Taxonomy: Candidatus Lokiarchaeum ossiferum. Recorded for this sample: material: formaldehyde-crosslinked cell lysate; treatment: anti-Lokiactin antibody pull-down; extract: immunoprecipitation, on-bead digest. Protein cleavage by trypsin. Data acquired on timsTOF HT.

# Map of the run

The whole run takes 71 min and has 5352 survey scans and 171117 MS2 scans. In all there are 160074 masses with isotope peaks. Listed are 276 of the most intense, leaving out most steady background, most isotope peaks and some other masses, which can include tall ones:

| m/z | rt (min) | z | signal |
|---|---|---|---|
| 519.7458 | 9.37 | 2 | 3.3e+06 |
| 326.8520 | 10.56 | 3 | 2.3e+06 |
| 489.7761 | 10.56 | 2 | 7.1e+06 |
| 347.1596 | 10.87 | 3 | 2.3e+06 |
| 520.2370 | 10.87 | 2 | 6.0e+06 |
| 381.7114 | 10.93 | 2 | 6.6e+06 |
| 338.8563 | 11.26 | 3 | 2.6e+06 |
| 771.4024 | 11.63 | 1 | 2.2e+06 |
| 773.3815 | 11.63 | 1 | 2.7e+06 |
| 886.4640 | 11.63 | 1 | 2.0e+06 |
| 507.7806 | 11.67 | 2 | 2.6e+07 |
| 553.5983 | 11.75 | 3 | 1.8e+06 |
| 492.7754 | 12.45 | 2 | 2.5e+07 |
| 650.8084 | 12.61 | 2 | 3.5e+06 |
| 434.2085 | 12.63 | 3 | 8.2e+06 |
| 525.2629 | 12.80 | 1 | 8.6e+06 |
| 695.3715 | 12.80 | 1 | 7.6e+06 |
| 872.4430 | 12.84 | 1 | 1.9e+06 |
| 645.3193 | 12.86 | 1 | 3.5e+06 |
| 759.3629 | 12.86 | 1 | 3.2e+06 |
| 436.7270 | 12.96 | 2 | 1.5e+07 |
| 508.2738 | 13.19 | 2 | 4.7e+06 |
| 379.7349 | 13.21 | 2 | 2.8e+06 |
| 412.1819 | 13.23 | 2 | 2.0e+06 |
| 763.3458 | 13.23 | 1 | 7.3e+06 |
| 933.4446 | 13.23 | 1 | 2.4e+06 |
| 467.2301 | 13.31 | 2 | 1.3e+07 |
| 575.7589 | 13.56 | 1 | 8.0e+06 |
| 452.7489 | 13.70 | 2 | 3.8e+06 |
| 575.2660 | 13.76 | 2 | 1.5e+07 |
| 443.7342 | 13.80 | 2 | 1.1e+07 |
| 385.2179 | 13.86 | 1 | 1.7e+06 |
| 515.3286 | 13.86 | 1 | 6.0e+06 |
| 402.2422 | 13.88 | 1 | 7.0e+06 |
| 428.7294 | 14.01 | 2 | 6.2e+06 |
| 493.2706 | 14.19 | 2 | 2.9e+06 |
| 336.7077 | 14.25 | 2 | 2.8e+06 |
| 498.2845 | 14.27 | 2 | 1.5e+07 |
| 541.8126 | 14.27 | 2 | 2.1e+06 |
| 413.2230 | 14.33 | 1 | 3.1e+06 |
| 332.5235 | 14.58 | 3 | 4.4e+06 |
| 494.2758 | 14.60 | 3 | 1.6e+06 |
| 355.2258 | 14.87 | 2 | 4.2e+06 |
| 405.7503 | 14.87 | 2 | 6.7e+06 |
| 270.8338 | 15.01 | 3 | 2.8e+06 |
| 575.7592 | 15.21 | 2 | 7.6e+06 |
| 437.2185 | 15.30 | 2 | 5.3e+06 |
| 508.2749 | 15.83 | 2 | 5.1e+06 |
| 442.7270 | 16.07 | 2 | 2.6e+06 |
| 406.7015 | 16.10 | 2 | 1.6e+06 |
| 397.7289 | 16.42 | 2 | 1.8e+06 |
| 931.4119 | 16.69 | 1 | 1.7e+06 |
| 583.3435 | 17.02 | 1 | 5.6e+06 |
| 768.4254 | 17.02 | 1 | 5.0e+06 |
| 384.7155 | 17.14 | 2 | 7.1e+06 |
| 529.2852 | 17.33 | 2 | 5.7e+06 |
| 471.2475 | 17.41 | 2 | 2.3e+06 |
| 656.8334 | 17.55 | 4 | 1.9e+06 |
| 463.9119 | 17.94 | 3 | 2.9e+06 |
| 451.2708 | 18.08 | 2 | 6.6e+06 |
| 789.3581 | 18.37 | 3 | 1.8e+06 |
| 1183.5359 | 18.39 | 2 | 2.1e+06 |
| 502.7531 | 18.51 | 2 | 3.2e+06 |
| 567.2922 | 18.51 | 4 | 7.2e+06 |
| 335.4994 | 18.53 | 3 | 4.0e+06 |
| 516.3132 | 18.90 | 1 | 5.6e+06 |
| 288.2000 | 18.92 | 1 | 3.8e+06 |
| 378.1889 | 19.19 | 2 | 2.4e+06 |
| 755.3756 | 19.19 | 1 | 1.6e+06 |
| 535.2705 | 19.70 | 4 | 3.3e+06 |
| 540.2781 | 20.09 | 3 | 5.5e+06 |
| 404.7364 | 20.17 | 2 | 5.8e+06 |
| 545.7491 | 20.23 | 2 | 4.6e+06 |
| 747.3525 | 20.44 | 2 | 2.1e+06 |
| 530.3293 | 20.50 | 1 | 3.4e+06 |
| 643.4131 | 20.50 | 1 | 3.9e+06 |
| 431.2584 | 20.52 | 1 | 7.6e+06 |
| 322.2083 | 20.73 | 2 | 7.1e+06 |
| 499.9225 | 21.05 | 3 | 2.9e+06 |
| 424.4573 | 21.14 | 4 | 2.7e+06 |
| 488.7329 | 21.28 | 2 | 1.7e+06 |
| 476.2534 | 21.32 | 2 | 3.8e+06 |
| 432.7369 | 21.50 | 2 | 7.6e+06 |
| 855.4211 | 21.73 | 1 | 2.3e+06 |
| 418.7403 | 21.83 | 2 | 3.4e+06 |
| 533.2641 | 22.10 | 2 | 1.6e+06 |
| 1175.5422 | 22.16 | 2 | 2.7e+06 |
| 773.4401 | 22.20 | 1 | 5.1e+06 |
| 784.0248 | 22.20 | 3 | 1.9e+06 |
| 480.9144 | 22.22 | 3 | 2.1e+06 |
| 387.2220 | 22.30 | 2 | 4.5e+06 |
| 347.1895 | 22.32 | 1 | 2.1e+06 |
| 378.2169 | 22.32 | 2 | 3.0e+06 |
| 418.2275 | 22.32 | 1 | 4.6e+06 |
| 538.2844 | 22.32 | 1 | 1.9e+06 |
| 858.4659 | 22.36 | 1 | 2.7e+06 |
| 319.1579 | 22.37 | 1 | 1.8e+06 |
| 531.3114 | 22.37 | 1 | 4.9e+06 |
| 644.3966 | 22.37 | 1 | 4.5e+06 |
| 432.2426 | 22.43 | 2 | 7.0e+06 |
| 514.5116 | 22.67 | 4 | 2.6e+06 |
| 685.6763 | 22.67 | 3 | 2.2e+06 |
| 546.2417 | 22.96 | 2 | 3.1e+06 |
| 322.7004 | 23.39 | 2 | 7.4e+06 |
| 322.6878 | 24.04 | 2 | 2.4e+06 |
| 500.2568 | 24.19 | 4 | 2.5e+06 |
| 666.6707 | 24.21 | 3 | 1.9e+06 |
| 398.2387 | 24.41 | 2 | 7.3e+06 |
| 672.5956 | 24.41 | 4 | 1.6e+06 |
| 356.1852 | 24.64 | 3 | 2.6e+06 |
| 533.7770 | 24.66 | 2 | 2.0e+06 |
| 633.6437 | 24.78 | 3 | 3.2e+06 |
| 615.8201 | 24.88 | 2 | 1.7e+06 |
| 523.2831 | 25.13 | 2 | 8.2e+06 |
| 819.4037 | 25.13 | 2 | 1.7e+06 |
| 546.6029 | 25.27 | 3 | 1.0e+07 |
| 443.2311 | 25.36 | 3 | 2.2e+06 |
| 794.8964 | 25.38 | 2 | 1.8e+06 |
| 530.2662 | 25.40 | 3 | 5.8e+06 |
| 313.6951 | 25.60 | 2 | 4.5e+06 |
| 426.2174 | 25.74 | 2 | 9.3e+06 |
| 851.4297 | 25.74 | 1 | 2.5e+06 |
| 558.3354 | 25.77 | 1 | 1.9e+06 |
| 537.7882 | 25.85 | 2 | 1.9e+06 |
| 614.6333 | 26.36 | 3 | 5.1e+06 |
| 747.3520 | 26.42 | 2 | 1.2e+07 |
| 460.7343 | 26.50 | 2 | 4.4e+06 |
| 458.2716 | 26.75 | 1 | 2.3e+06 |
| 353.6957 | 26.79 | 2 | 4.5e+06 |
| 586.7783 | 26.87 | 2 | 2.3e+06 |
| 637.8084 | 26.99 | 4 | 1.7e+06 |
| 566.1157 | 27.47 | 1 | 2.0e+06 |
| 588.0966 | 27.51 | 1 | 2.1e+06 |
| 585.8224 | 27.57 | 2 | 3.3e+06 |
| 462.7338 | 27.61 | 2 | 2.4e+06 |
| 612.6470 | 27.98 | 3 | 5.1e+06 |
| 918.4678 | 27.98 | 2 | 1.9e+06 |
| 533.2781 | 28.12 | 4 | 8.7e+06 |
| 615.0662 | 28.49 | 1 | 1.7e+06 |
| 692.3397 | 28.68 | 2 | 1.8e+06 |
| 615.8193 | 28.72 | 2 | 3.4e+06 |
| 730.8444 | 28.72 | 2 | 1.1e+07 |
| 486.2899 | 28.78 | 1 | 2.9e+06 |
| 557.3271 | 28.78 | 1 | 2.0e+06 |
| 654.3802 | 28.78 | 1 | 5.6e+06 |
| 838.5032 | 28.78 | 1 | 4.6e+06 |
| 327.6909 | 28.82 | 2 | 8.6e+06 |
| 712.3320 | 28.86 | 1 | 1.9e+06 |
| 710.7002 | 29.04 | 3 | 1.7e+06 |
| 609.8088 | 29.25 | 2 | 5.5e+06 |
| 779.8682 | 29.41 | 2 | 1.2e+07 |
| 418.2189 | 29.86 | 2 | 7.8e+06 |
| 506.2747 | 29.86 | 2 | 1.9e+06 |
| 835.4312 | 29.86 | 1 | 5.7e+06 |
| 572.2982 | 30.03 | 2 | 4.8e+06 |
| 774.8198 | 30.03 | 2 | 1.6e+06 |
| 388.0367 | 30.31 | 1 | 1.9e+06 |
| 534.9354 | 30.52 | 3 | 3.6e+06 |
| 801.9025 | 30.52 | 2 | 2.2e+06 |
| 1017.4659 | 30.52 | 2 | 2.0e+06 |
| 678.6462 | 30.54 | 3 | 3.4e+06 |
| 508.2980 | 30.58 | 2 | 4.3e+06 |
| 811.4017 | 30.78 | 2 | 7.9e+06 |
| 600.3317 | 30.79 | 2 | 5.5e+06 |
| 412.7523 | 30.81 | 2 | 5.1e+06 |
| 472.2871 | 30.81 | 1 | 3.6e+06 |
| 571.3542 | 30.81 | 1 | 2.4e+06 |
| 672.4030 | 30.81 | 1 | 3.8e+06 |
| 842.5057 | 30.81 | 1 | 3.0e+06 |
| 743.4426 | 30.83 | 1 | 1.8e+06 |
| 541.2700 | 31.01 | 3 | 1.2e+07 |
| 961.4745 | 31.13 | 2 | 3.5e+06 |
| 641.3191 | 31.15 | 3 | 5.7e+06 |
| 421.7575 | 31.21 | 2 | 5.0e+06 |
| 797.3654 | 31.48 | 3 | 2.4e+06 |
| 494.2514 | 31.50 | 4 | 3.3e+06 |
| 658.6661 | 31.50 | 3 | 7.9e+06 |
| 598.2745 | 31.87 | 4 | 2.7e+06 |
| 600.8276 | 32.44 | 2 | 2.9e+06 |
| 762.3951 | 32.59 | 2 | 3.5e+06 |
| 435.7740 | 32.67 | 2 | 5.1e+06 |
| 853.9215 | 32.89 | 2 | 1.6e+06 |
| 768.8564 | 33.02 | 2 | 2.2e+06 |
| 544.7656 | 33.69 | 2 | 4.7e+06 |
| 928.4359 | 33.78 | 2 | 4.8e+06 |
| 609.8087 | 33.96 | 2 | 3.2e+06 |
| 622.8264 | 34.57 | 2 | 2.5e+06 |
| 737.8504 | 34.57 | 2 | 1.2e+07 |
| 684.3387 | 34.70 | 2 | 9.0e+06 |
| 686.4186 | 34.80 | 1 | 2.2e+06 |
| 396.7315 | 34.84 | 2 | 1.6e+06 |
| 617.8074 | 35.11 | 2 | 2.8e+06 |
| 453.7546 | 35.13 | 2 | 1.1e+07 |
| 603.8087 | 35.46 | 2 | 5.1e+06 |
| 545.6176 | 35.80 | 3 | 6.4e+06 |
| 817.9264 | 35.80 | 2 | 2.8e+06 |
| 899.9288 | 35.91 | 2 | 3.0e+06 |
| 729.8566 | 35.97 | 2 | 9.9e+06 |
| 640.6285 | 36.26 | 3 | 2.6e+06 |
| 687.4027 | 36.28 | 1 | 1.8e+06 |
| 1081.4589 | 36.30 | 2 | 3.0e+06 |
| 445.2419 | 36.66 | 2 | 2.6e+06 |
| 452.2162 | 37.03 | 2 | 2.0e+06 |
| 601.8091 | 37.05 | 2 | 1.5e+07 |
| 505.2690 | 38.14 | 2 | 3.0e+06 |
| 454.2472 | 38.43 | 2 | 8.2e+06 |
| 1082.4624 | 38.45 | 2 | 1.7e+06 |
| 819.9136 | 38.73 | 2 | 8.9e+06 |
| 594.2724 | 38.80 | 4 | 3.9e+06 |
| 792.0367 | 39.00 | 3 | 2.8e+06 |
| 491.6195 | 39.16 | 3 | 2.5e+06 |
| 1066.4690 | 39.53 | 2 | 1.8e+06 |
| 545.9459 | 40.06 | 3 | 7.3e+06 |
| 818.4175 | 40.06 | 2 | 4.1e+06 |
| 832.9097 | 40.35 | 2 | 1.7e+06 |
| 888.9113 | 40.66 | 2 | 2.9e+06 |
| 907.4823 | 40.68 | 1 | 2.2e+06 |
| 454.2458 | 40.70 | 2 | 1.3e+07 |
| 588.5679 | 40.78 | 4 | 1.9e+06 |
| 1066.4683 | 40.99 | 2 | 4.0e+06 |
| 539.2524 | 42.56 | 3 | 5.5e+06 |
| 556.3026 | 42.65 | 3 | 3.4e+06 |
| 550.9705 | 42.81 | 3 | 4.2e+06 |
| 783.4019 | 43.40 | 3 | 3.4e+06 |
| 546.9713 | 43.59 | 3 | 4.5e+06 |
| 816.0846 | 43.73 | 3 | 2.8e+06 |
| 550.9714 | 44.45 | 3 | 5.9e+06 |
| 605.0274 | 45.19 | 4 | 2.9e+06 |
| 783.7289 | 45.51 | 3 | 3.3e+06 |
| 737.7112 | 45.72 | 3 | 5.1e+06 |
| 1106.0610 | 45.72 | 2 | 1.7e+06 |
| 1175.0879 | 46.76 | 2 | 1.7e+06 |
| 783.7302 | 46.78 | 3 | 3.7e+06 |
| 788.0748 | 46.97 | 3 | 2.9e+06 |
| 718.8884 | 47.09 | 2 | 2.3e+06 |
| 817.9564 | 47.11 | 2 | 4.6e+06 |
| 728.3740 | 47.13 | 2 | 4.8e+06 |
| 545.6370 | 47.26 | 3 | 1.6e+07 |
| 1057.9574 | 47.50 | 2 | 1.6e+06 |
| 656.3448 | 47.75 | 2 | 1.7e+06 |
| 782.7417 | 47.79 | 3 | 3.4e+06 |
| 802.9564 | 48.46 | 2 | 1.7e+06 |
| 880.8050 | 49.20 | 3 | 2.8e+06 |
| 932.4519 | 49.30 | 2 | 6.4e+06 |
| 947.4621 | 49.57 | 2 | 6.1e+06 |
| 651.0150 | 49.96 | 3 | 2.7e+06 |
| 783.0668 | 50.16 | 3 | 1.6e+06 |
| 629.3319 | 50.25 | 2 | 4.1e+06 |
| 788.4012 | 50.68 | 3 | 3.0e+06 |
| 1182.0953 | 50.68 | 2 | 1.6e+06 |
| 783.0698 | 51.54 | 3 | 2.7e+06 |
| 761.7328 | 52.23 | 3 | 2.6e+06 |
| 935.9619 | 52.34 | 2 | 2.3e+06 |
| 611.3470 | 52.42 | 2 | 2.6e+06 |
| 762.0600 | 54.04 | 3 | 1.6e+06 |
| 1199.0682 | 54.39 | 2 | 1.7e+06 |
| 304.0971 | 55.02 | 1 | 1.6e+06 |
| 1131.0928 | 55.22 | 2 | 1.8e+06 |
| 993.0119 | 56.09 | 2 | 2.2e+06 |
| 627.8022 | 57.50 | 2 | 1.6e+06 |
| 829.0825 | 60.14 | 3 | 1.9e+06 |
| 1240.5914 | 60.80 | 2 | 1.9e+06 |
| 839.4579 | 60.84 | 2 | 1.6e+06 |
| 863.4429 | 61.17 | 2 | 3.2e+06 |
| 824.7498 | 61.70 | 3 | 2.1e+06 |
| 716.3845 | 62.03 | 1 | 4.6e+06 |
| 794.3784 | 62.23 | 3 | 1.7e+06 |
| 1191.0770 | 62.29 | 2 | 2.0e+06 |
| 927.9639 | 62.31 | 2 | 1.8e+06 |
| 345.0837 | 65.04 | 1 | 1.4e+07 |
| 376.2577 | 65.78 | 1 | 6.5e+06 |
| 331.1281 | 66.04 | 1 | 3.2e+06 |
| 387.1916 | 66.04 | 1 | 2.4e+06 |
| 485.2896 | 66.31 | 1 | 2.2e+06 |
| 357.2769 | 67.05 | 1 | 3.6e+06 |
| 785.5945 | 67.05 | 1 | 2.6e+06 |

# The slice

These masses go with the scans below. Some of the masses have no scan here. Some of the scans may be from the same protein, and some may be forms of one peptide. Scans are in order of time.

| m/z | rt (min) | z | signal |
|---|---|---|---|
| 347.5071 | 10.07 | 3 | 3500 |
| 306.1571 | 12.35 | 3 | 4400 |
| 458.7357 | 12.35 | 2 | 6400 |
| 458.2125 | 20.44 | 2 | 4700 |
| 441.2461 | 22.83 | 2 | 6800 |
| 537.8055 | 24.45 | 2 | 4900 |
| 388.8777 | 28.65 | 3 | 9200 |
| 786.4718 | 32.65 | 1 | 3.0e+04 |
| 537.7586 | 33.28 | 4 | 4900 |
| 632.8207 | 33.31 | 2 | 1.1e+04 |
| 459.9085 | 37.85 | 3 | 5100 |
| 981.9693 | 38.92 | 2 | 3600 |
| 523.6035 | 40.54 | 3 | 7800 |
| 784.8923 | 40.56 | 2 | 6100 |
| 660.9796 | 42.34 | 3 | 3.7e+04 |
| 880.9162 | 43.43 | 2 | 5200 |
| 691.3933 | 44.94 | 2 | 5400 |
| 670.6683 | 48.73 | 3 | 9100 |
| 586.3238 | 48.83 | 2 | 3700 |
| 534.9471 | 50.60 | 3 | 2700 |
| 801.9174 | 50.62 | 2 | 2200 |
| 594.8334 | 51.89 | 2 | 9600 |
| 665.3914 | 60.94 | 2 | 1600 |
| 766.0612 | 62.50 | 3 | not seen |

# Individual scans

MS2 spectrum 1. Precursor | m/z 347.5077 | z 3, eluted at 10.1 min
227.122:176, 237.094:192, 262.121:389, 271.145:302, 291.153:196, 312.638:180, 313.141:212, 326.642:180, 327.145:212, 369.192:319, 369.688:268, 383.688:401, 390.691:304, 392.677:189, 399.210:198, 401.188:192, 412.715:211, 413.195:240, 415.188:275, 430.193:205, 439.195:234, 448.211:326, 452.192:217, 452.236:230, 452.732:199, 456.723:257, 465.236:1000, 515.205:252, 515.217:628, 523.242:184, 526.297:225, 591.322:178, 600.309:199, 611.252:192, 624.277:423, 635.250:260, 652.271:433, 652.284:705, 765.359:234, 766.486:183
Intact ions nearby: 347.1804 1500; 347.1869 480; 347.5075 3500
Potential peptides: no reliable match

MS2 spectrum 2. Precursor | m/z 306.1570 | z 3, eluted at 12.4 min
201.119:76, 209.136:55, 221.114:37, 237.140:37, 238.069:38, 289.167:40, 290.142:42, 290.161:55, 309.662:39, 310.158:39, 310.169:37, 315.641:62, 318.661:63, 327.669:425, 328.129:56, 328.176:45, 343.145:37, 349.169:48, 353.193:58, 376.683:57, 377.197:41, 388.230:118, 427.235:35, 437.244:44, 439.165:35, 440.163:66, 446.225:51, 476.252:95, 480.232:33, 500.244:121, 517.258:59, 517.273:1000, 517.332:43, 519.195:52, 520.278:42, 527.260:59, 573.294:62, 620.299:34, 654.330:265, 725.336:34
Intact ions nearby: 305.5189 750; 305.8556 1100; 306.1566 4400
Potential peptides: {"YVHEVNR": 0.99}
Source protein: Isoleucine--tRNA ligase (NEF87_004628, A0ABY6HXU0)
Assigned peaks: 318.661 = y(5)-H2O²⁺, 327.669 = y(5)²⁺, 388.230 = y(3), 500.244 = y(4)-NH3, 517.273 = y(4), 654.330 = y(5)

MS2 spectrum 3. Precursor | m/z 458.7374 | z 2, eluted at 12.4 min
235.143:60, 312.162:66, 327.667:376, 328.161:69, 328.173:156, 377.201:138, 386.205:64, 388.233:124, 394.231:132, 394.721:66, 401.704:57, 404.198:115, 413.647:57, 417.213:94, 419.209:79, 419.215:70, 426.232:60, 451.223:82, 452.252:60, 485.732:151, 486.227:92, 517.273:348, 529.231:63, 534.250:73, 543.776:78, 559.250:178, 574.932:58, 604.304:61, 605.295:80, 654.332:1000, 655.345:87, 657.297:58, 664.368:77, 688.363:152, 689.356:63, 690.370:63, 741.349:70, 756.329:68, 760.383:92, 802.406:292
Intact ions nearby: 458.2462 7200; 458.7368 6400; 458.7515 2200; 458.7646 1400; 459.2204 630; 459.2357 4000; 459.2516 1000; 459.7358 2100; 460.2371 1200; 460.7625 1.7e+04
Same neutral mass as scan 2, at another charge and at about the same time. Shared peaks include that scan's y(3), y(4), y(5) and y(5)²⁺.
Potential peptides: {"YVHEVNR": 0.95}
Source protein: Isoleucine--tRNA ligase (NEF87_004628, A0ABY6HXU0)
Assigned peaks: 235.143 = a(2), 327.667 = y(5)²⁺, 377.201 = y(6)²⁺, 388.233 = y(3), 517.273 = y(4), 529.231 = b(4), 654.332 = y(5)

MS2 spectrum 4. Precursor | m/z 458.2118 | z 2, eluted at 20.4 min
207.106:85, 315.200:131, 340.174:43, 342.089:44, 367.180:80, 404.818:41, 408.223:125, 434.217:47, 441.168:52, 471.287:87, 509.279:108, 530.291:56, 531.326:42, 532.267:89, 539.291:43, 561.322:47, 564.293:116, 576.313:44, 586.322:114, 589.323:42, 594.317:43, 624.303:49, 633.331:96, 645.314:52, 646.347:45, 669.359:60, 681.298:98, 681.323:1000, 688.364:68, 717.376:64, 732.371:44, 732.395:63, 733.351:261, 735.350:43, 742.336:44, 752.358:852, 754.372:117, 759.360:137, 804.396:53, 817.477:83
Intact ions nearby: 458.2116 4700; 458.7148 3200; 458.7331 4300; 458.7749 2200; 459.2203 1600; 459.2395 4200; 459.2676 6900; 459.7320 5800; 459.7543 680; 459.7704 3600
Potential peptides: {"YAGDTNFK": 0.99}
Source protein: Isoleucine--tRNA ligase (NEF87_004628, A0ABY6HXU0)
Assigned peaks: 408.223 = y(3), 509.279 = y(4), 624.303 = y(5), 681.323 = y(6), 752.358 = y(7)

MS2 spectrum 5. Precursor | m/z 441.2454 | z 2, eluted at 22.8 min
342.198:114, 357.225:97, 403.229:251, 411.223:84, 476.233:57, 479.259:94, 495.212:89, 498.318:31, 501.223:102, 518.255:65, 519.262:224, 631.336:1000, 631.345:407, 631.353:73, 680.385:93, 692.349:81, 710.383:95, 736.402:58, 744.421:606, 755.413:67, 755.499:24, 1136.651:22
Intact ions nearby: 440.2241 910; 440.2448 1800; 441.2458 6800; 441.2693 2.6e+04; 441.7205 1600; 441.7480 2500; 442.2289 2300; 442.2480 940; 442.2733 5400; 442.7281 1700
Potential peptides: {"HIIDEVR": 0.99}
Source protein: Isoleucine--tRNA ligase (NEF87_004628, A0ABY6HXU0)
Assigned peaks: 342.198 = IID internal, 403.229 = y(3), 479.259 = b(4), 501.223 = y(4)-NH3, 518.255 = y(4), 744.421 = y(6)

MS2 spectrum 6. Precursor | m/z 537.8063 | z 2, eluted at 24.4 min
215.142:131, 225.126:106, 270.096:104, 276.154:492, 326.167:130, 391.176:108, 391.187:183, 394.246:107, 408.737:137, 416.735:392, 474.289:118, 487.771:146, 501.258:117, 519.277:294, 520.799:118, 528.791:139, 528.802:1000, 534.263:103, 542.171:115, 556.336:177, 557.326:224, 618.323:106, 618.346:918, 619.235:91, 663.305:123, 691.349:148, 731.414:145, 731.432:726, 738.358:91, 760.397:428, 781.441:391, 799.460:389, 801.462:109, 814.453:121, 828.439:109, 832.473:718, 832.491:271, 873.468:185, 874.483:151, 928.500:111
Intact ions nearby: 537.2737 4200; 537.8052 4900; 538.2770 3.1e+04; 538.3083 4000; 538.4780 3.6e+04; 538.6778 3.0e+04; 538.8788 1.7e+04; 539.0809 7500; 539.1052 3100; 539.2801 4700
Potential peptides: {"ELTIVKDEK": 0.99}
Source protein: Isoleucine--tRNA ligase (NEF87_004628, A0ABY6HXU0)
Assigned peaks: 215.142 = a(2), 225.126 = b(2)-H2O, 276.154 = y(2), 326.167 = b(3)-H2O, 391.187 = y(3), 416.735 = y(7)²⁺, 501.258 = y(4)-H2O, 519.277 = y(4), 528.802 = precursor-H2O²⁺, 556.336 = b(5), 618.346 = y(5), 731.432 = y(6), 781.441 = b(7)-H2O, 799.460 = b(7), 814.453 = y(7)-H2O, 832.473 = y(7), 928.500 = b(8)

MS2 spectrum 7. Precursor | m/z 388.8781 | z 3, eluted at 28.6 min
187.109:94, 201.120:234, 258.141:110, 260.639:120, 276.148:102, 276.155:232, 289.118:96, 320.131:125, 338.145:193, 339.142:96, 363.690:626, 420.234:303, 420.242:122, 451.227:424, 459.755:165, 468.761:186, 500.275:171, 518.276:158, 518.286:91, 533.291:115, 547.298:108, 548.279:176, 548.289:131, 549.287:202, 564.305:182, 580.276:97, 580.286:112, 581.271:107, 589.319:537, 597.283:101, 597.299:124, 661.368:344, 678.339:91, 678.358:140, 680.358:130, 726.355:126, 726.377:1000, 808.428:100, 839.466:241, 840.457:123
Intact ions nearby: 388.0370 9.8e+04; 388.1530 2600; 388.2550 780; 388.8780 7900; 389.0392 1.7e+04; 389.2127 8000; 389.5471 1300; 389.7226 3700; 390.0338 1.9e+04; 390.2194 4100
Potential peptides: {"EVPIHAELEK": 0.99}
Source protein: Isoleucine--tRNA ligase (NEF87_004628, A0ABY6HXU0)
Assigned peaks: 276.155 = y(2), 338.145 = HAE internal, 363.690 = y(6)²⁺, 420.234 = y(7)²⁺, 451.227 = IHAE internal, 459.755 = y(8)-H2O²⁺, 468.761 = y(8)²⁺, 500.275 = y(4)-H2O, 518.286 = y(4), 548.279 = PIHAE internal, 589.319 = y(5), 661.368 = PIHAEL internal, 726.377 = y(6), 839.466 = y(7)

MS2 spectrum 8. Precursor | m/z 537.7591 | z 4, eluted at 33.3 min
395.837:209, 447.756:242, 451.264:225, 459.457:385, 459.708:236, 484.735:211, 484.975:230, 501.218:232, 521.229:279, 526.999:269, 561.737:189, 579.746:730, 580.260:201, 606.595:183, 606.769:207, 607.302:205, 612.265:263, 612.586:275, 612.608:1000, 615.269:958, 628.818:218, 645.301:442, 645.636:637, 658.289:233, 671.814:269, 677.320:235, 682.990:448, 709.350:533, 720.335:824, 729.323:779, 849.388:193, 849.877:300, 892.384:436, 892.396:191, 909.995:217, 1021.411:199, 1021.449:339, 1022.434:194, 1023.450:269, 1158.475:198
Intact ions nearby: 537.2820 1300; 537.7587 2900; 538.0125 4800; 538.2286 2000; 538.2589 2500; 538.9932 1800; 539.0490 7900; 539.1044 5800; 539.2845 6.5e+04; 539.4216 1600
Potential peptides: {"TLVHEEPIAHEYAHC[Carbamidomethyl]WR": 0.99}
Source protein: Isoleucine--tRNA ligase (NEF87_004628, A0ABY6HXU0)
Assigned peaks: 451.264 = b(4), 459.457 = y(14)⁴⁺, 459.708 = y(14)⁴⁺ 13C, 521.229 = y(3), 579.746 = y(8)²⁺, 612.265 = y(14)³⁺, 615.269 = y(9)²⁺, 628.818 = b(11)²⁺, 645.301 = y(15)³⁺, 645.636 = y(15)³⁺ 13C, 658.289 = y(4), 671.814 = y(10)²⁺, 682.990 = y(16)³⁺, 709.350 = b(6), 720.335 = y(11)²⁺, 729.323 = y(5), 849.388 = y(13)²⁺, 892.384 = y(6), 1021.449 = y(7), 1158.475 = y(8)

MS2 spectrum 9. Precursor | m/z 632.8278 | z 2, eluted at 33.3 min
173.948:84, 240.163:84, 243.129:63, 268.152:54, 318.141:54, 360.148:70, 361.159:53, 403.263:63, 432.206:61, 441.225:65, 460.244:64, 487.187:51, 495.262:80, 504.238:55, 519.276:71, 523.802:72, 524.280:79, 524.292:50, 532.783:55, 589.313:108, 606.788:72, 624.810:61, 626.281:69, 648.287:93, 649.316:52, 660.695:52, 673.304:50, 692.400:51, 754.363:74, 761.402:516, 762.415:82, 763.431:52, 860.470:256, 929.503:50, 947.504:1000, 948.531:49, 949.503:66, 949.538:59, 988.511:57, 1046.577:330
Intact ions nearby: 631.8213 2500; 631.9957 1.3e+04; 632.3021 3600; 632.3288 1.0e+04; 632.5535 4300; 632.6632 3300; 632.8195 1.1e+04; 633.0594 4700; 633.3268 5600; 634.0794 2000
Potential peptides: {"SMVSVLEDEKK": 0.99}
Source protein: Chromosome partition protein Smc (NEF87_002810, A0ABY6HSP0)
Assigned peaks: 519.276 = y(4), 589.313 = y(10)²⁺, 761.402 = y(6), 860.470 = y(7), 929.503 = y(8)-H2O, 947.504 = y(8), 1046.577 = y(9)

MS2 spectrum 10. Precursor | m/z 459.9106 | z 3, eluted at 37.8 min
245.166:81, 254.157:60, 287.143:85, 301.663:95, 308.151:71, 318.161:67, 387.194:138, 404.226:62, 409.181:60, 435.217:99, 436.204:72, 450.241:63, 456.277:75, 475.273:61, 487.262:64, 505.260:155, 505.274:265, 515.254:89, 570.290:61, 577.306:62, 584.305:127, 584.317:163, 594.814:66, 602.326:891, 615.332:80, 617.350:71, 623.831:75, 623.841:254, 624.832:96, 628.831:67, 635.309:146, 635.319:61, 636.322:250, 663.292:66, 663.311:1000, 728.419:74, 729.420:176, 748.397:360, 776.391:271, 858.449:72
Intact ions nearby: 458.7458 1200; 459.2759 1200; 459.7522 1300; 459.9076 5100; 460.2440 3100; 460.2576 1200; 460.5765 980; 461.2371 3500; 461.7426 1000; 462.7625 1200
Potential peptides: {"MFRPMLPTQTR": 0.99}
Source protein: Isoleucine--tRNA ligase (NEF87_004628, A0ABY6HXU0)
Assigned peaks: 404.226 = y(3), 435.217 = b(3), 487.262 = y(4)-H2O, 505.274 = y(4), 584.317 = y(5)-H2O, 602.326 = y(5), 615.332 = y(10)-NH3²⁺, 623.841 = y(10)²⁺, 635.319 = a(5), 663.311 = b(5), 748.397 = a(6), 776.391 = b(6)

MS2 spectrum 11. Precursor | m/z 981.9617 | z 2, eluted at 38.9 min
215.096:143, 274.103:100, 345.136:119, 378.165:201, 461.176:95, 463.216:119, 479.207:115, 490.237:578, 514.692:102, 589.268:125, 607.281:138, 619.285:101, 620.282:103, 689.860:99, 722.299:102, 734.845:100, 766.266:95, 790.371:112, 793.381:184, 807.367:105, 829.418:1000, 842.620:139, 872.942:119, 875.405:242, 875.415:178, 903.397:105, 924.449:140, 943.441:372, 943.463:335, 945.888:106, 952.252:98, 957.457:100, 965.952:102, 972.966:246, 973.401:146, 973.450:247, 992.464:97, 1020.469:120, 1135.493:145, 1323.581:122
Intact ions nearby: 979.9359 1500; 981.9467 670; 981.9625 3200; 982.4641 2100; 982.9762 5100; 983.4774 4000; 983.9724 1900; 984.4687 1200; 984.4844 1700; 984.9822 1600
Potential peptides: {"DVYTQDQGINPLENSNR": 0.99}
Source protein: SAM-dependent chlorinase/fluorinase (NEF87_001844, A0ABY6HSL4)
Assigned peaks: 378.165 = b(3), 479.207 = b(4), 490.237 = y(4), 589.268 = b(5)-H2O, 607.281 = b(5), 619.285 = y(5), 722.299 = b(6), 793.381 = y(14)²⁺, 829.418 = y(7), 924.449 = y(16)²⁺, 943.463 = y(8), 972.966 = precursor-H2O²⁺, 973.450 = precursor-NH3²⁺, 992.464 = a(9), 1020.469 = b(9)

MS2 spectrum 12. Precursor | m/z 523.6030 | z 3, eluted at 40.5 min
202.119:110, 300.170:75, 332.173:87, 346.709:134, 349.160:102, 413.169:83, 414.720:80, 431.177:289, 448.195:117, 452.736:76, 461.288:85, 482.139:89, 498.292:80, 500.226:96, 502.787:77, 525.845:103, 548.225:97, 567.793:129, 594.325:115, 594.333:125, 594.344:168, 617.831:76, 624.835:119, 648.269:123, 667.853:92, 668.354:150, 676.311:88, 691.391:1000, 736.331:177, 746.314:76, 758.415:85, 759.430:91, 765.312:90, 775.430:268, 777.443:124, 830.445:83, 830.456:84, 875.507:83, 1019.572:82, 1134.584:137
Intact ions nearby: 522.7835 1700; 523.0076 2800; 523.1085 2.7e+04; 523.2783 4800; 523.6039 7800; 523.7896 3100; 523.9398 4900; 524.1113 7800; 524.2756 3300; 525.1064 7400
Potential peptides: {"AYSIDMINVTDAKK": 0.90}
Source protein: Small ribosomal subunit protein eS8 (rps8e, A0ABY6HYK7)
Assigned peaks: 567.793 = y(10)²⁺, 667.853 = y(12)²⁺, 668.354 = y(12)²⁺ 13C, 758.415 = y(7)-NH3, 775.430 = y(7), 1134.584 = y(10)

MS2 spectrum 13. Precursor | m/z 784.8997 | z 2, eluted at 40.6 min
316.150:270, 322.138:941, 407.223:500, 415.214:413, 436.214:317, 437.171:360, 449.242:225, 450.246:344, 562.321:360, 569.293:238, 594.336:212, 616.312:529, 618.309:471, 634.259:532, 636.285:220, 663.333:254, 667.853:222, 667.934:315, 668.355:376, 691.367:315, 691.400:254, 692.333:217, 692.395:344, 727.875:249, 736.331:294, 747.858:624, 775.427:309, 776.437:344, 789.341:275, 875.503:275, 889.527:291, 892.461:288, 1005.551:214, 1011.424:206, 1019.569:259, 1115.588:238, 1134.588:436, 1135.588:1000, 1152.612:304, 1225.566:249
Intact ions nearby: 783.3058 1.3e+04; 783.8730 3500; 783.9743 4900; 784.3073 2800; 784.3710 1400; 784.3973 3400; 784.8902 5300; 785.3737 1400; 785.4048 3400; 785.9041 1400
Same neutral mass as scan 12, at another charge and at about the same time. Shared peaks include scan 12's y(7), y(10) and y(12)²⁺.
Potential peptides: {"AYSIDMINVTDAKK": 0.90}
Source protein: Small ribosomal subunit protein eS8 (rps8e, A0ABY6HYK7)
Assigned peaks: 322.138 = b(3), 562.321 = y(5), 667.853 = y(12)²⁺, 775.427 = y(7), 1019.569 = y(9), 1134.588 = y(10)

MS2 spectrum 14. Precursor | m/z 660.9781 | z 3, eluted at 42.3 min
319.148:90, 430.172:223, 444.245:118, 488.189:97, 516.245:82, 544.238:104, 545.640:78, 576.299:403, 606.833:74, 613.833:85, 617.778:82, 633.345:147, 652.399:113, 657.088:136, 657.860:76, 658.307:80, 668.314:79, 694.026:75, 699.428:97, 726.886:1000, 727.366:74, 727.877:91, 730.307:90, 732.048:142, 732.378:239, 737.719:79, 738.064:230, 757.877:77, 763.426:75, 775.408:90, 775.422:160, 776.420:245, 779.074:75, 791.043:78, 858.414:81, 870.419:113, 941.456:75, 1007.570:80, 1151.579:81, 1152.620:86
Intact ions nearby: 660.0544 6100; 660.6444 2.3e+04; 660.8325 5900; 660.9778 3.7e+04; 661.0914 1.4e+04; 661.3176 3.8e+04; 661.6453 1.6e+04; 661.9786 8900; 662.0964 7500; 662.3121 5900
Potential peptides: {"HEYEYHDITDTAIFVK": 0.60, "something else": 0.40}
Source protein: Isoleucine--tRNA ligase (NEF87_004628, A0ABY6HXU0), if the peptide is right
Assigned peaks: 430.172 = b(3), 544.238 = b(8)²⁺, 775.422 = y(7)-H2O, 776.420 = y(7)-NH3, 1007.570 = y(9)

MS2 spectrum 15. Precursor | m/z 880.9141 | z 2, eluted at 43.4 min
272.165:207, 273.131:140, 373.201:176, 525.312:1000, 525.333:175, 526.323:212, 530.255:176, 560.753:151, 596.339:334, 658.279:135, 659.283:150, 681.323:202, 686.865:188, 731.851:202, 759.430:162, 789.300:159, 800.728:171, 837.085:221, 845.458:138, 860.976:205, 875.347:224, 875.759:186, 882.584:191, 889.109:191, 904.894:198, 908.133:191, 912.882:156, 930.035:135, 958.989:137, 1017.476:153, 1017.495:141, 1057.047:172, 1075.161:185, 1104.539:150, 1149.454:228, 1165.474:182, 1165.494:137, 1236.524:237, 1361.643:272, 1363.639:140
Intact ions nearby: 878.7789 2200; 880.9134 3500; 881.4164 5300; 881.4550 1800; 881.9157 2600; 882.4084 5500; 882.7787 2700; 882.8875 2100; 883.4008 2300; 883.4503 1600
Potential peptides: {"NWVEESEQYAPGVPR": 0.90}
Source protein: GTP-binding protein (NEF87_004027, A0ABY6HY04)
Assigned peaks: 273.131 = a(2), 525.312 = y(5), 658.279 = b(5), 681.323 = y(12)²⁺, 759.430 = y(7), 1165.474 = b(9), 1236.524 = b(10), 1361.643 = y(12)

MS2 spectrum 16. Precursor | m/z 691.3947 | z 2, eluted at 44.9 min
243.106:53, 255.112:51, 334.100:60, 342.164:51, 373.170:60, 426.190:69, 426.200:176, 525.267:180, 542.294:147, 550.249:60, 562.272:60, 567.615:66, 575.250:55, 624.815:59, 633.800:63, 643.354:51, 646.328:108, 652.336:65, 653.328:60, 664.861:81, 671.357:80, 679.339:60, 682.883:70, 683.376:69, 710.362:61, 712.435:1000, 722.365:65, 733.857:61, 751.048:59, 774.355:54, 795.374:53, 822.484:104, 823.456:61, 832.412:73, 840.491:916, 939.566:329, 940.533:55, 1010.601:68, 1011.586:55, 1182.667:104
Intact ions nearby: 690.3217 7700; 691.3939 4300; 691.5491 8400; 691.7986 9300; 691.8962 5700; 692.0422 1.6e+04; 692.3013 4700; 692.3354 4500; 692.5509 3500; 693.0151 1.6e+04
Potential peptides: {"SLGNAVQPIDVIR": 0.90}
Source protein: Isoleucine--tRNA ligase (NEF87_004628, A0ABY6HXU0)
Assigned peaks: 426.200 = b(5)-NH3, 525.267 = b(6)-NH3, 542.294 = b(6), 652.336 = b(7)-H2O, 653.328 = b(7)-NH3, 682.883 = precursor-NH3²⁺, 712.435 = y(6), 822.484 = y(7)-H2O, 840.491 = y(7), 939.566 = y(8), 1010.601 = y(9)

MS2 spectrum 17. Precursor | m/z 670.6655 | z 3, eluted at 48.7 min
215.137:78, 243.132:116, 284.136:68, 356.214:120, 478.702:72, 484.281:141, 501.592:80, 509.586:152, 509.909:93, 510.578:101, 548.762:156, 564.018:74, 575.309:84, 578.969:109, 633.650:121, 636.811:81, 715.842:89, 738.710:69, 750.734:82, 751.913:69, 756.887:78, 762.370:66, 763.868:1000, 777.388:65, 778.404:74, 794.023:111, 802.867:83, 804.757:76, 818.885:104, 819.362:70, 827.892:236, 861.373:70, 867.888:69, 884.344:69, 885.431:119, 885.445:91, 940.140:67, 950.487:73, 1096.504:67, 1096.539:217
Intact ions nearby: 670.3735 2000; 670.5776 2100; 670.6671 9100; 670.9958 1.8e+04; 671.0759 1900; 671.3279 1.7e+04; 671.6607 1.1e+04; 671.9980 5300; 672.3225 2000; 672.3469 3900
Potential peptides: {"LEIQPWFPHSAEEVEAK": 0.90}
Source protein: Small ribosomal subunit protein uS15 (rps15, A0ABY6HJY6)
Assigned peaks: 215.137 = a(2), 243.132 = b(2), 284.136 = PW internal, 356.214 = b(3), 484.281 = b(4), 548.762 = y(10)²⁺, 575.309 = y(5), 763.868 = y(13)²⁺, 818.885 = y(14)-H2O²⁺, 827.892 = y(14)²⁺, 1096.539 = y(10)

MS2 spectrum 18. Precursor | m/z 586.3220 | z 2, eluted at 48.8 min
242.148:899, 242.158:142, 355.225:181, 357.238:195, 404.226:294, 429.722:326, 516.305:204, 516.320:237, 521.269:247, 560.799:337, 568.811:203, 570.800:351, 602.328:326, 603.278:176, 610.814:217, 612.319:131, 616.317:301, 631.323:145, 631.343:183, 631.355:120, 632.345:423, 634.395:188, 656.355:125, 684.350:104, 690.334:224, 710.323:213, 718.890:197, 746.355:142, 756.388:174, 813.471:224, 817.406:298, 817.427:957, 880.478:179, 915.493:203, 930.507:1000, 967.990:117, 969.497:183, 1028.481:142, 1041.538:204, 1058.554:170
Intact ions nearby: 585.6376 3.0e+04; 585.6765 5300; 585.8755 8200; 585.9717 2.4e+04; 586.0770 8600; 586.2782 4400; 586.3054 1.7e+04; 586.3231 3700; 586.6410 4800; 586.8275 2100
Potential peptides: {"LQIWDLAGQK": 0.99}
Source protein: GTP-binding protein (NEF87_004027, A0ABY6HY04)
Assigned peaks: 242.148 = b(2), 516.320 = y(5), 521.269 = y(9)-NH3²⁺, 631.343 = y(6), 817.427 = y(7), 930.507 = y(8), 1041.538 = y(9)-NH3, 1058.554 = y(9)

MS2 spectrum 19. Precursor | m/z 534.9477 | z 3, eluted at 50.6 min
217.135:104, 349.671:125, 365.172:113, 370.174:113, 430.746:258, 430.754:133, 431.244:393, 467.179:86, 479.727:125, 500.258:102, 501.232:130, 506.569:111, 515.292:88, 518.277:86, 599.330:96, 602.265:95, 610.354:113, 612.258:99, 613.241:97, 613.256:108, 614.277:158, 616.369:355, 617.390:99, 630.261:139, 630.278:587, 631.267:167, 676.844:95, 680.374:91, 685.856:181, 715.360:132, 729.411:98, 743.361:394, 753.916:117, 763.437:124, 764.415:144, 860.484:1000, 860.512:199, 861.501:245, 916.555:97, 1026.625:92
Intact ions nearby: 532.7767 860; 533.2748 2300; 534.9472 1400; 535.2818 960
Potential peptides: {"DQKEEIPFQDLIK": 0.99}
Source protein: Isoleucine--tRNA ligase (NEF87_004628, A0ABY6HXU0)
Assigned peaks: 430.746 = y(7)²⁺, 501.232 = b(4), 599.330 = y(5)-NH3, 612.258 = b(5)-H2O, 613.241 = b(5)-NH3, 616.369 = y(5), 630.278 = b(5), 680.374 = y(11)²⁺, 715.360 = a(6), 743.361 = b(6), 763.437 = y(6), 860.484 = y(7)

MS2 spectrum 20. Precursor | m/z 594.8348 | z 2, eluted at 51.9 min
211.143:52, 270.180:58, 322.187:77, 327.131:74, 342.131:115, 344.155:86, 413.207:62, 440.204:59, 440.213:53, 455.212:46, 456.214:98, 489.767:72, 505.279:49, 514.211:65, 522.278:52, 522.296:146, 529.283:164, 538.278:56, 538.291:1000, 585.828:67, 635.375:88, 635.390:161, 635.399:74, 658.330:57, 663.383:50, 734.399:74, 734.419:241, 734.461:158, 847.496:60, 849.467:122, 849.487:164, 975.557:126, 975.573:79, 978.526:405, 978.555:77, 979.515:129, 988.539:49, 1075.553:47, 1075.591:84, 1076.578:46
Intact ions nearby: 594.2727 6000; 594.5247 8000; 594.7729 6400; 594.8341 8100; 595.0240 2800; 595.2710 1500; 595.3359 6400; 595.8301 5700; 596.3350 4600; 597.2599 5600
Potential peptides: {"LPEDVLFLSR": 0.99}
Source protein: Small ribosomal subunit protein uS15 (rps15, A0ABY6HJY6)
Assigned peaks: 211.143 = b(2), 342.131 = PED internal, 455.212 = b(4), 489.767 = y(8)²⁺, 505.279 = y(4)-NH3, 522.296 = y(4), 529.283 = y(9)-H2O²⁺, 538.291 = y(9)²⁺, 585.828 = precursor-H2O²⁺, 635.390 = y(5), 734.461 = y(6), 849.487 = y(7), 978.526 = y(8), 1075.591 = y(9)

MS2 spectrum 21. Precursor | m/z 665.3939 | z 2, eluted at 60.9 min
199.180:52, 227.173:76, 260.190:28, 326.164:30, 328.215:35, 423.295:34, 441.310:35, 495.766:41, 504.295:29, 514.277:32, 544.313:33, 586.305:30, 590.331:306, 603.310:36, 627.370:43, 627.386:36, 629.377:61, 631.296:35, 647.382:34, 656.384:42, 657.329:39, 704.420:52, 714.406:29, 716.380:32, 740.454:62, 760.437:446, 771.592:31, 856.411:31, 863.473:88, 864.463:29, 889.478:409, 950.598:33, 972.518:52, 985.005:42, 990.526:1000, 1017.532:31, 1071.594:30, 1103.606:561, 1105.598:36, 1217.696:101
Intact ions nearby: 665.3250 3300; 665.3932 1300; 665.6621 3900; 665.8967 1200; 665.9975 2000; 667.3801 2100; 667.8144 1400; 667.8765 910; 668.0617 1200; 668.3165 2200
Potential peptides: {"LLITEGISGWLK": 0.99}
Source protein: Cephalosporin hydroxylase (NEF87_004332, A0ABY6HX05)
Assigned peaks: 199.180 = a(2), 227.173 = b(2), 423.295 = b(4)-H2O, 441.310 = b(4), 495.766 = y(9)²⁺, 590.331 = y(5), 627.370 = b(6), 656.384 = precursor-H2O²⁺, 740.454 = b(7), 760.437 = y(7), 889.478 = y(8), 972.518 = y(9)-H2O, 990.526 = y(9), 1103.606 = y(10)

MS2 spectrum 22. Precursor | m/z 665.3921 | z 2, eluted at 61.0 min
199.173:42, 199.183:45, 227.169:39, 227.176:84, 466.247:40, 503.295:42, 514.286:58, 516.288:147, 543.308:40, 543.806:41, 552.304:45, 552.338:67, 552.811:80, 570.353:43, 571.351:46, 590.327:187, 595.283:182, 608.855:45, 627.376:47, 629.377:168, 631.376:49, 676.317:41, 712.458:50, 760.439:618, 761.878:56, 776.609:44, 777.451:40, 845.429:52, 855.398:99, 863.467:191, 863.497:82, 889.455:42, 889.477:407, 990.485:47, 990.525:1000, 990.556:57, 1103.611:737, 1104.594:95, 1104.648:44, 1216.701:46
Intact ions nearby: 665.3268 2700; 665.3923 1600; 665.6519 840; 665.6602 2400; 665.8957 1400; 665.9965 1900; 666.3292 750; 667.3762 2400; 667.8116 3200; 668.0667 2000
Same precursor as scan 21 and at about the same time. The peaks in common include scan 21's b(2), b(6), y(5), y(7), y(8), y(9) and y(10).
Potential peptides: {"LLITEGISGWLK": 0.99}
Source protein: Cephalosporin hydroxylase (NEF87_004332, A0ABY6HX05)
Assigned peaks: 199.183 = a(2), 227.176 = b(2), 503.295 = y(4), 543.308 = y(10)-H2O²⁺, 543.806 = y(10)-NH3²⁺, 552.304 = y(10)²⁺, 552.338 = b(5)-H2O, 570.353 = b(5), 590.327 = y(5), 608.855 = y(11)²⁺, 627.376 = b(6), 760.439 = y(7), 889.477 = y(8), 990.525 = y(9), 1103.611 = y(10), 1216.701 = y(11)
Probably mixed in: THNLEPYFESFINNLR [z=3] - 516.288 = y(4), 595.283 = b(5), 629.377 = y(5), 855.398 = b(7)

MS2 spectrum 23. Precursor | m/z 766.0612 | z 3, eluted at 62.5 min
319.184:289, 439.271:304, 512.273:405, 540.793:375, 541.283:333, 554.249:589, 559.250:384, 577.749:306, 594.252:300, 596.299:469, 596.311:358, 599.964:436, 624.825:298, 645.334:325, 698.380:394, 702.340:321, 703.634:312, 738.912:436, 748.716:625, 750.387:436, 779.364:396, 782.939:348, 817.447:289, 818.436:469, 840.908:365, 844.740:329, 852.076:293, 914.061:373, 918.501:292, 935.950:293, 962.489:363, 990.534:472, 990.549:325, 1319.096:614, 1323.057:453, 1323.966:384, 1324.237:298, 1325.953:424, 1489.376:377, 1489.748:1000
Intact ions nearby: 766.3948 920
Potential peptides: {"VKDEYWIMGIAATSDLLQNK isolated at M+1": 0.55, "something else": 0.45}
Source protein: Isoleucine--tRNA ligase (NEF87_004628, A0ABY6HXU0), if the peptide is right
Assigned peaks: 817.447 = y(7), 840.908 = b(15)²⁺, 918.501 = y(8)

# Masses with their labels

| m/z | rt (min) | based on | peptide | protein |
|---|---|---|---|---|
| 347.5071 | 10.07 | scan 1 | no label | - |
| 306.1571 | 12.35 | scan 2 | YVHEVNR | Isoleucine--tRNA ligase (A0ABY6HXU0) |
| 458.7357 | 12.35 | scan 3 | YVHEVNR | Isoleucine--tRNA ligase (A0ABY6HXU0) |
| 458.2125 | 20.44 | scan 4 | YAGDTNFK | Isoleucine--tRNA ligase (A0ABY6HXU0) |
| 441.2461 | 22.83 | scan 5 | HIIDEVR | Isoleucine--tRNA ligase (A0ABY6HXU0) |
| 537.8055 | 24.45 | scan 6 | ELTIVKDEK | Isoleucine--tRNA ligase (A0ABY6HXU0) |
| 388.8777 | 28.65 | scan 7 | EVPIHAELEK | Isoleucine--tRNA ligase (A0ABY6HXU0) |
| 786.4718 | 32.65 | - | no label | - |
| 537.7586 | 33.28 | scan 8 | TLVHEEPIAHEYAHC[Carbamidomethyl]WR | Isoleucine--tRNA ligase (A0ABY6HXU0) |
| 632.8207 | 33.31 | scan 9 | SMVSVLEDEKK | Chromosome partition protein Smc (A0ABY6HSP0) |
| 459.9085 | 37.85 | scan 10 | MFRPMLPTQTR | Isoleucine--tRNA ligase (A0ABY6HXU0) |
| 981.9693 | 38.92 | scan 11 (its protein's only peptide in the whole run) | DVYTQDQGINPLENSNR | SAM-dependent chlorinase/fluorinase (A0ABY6HSL4) (rests on one peptide) |
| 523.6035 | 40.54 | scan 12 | AYSIDMINVTDAKK | rps8e |
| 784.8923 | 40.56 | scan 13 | AYSIDMINVTDAKK | rps8e |
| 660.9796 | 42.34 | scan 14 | HEYEYHDITDTAIFVK (uncertain) | Isoleucine--tRNA ligase (A0ABY6HXU0), if the peptide is right |
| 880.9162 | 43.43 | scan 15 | NWVEESEQYAPGVPR | GTP-binding protein (A0ABY6HY04) |
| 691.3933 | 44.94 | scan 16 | SLGNAVQPIDVIR | Isoleucine--tRNA ligase (A0ABY6HXU0) |
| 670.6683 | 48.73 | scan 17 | LEIQPWFPHSAEEVEAK | rps15 |
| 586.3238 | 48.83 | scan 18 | LQIWDLAGQK | GTP-binding protein (A0ABY6HY04) |
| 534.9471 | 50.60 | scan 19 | DQKEEIPFQDLIK | Isoleucine--tRNA ligase (A0ABY6HXU0) |
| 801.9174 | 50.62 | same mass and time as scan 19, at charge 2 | DQKEEIPFQDLIK | Isoleucine--tRNA ligase (A0ABY6HXU0) |
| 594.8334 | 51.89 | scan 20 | LPEDVLFLSR | rps15 |
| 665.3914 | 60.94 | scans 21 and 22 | LLITEGISGWLK | Cephalosporin hydroxylase (A0ABY6HX05) |
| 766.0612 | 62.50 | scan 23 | VKDEYWIMGIAATSDLLQNK isolated at M+1 (uncertain) | Isoleucine--tRNA ligase (A0ABY6HXU0), if the peptide is right |

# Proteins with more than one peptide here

- Scans 2, 3, 4, 5, 6, 7, 8, 10, 16 and 19: 9 peptides of Isoleucine--tRNA ligase (NEF87_004628, A0ABY6HXU0). These scans cover residues 299-308, 375-381, 392-408, 445-452, 611-623, 840-850, 879-885, 908-920 and 927-935 of its 1087 residues. Scans 14 and 23 may belong here too.
- Scans 15 and 18: 2 peptides of GTP-binding protein (NEF87_004027, A0ABY6HY04). These scans cover residues 61-70 and 103-117 of its 182 residues.
- Scans 17 and 20: 2 peptides of Small ribosomal subunit protein uS15 (rps15, A0ABY6HJY6). These scans cover residues 20-36 and 84-93 of its 151 residues.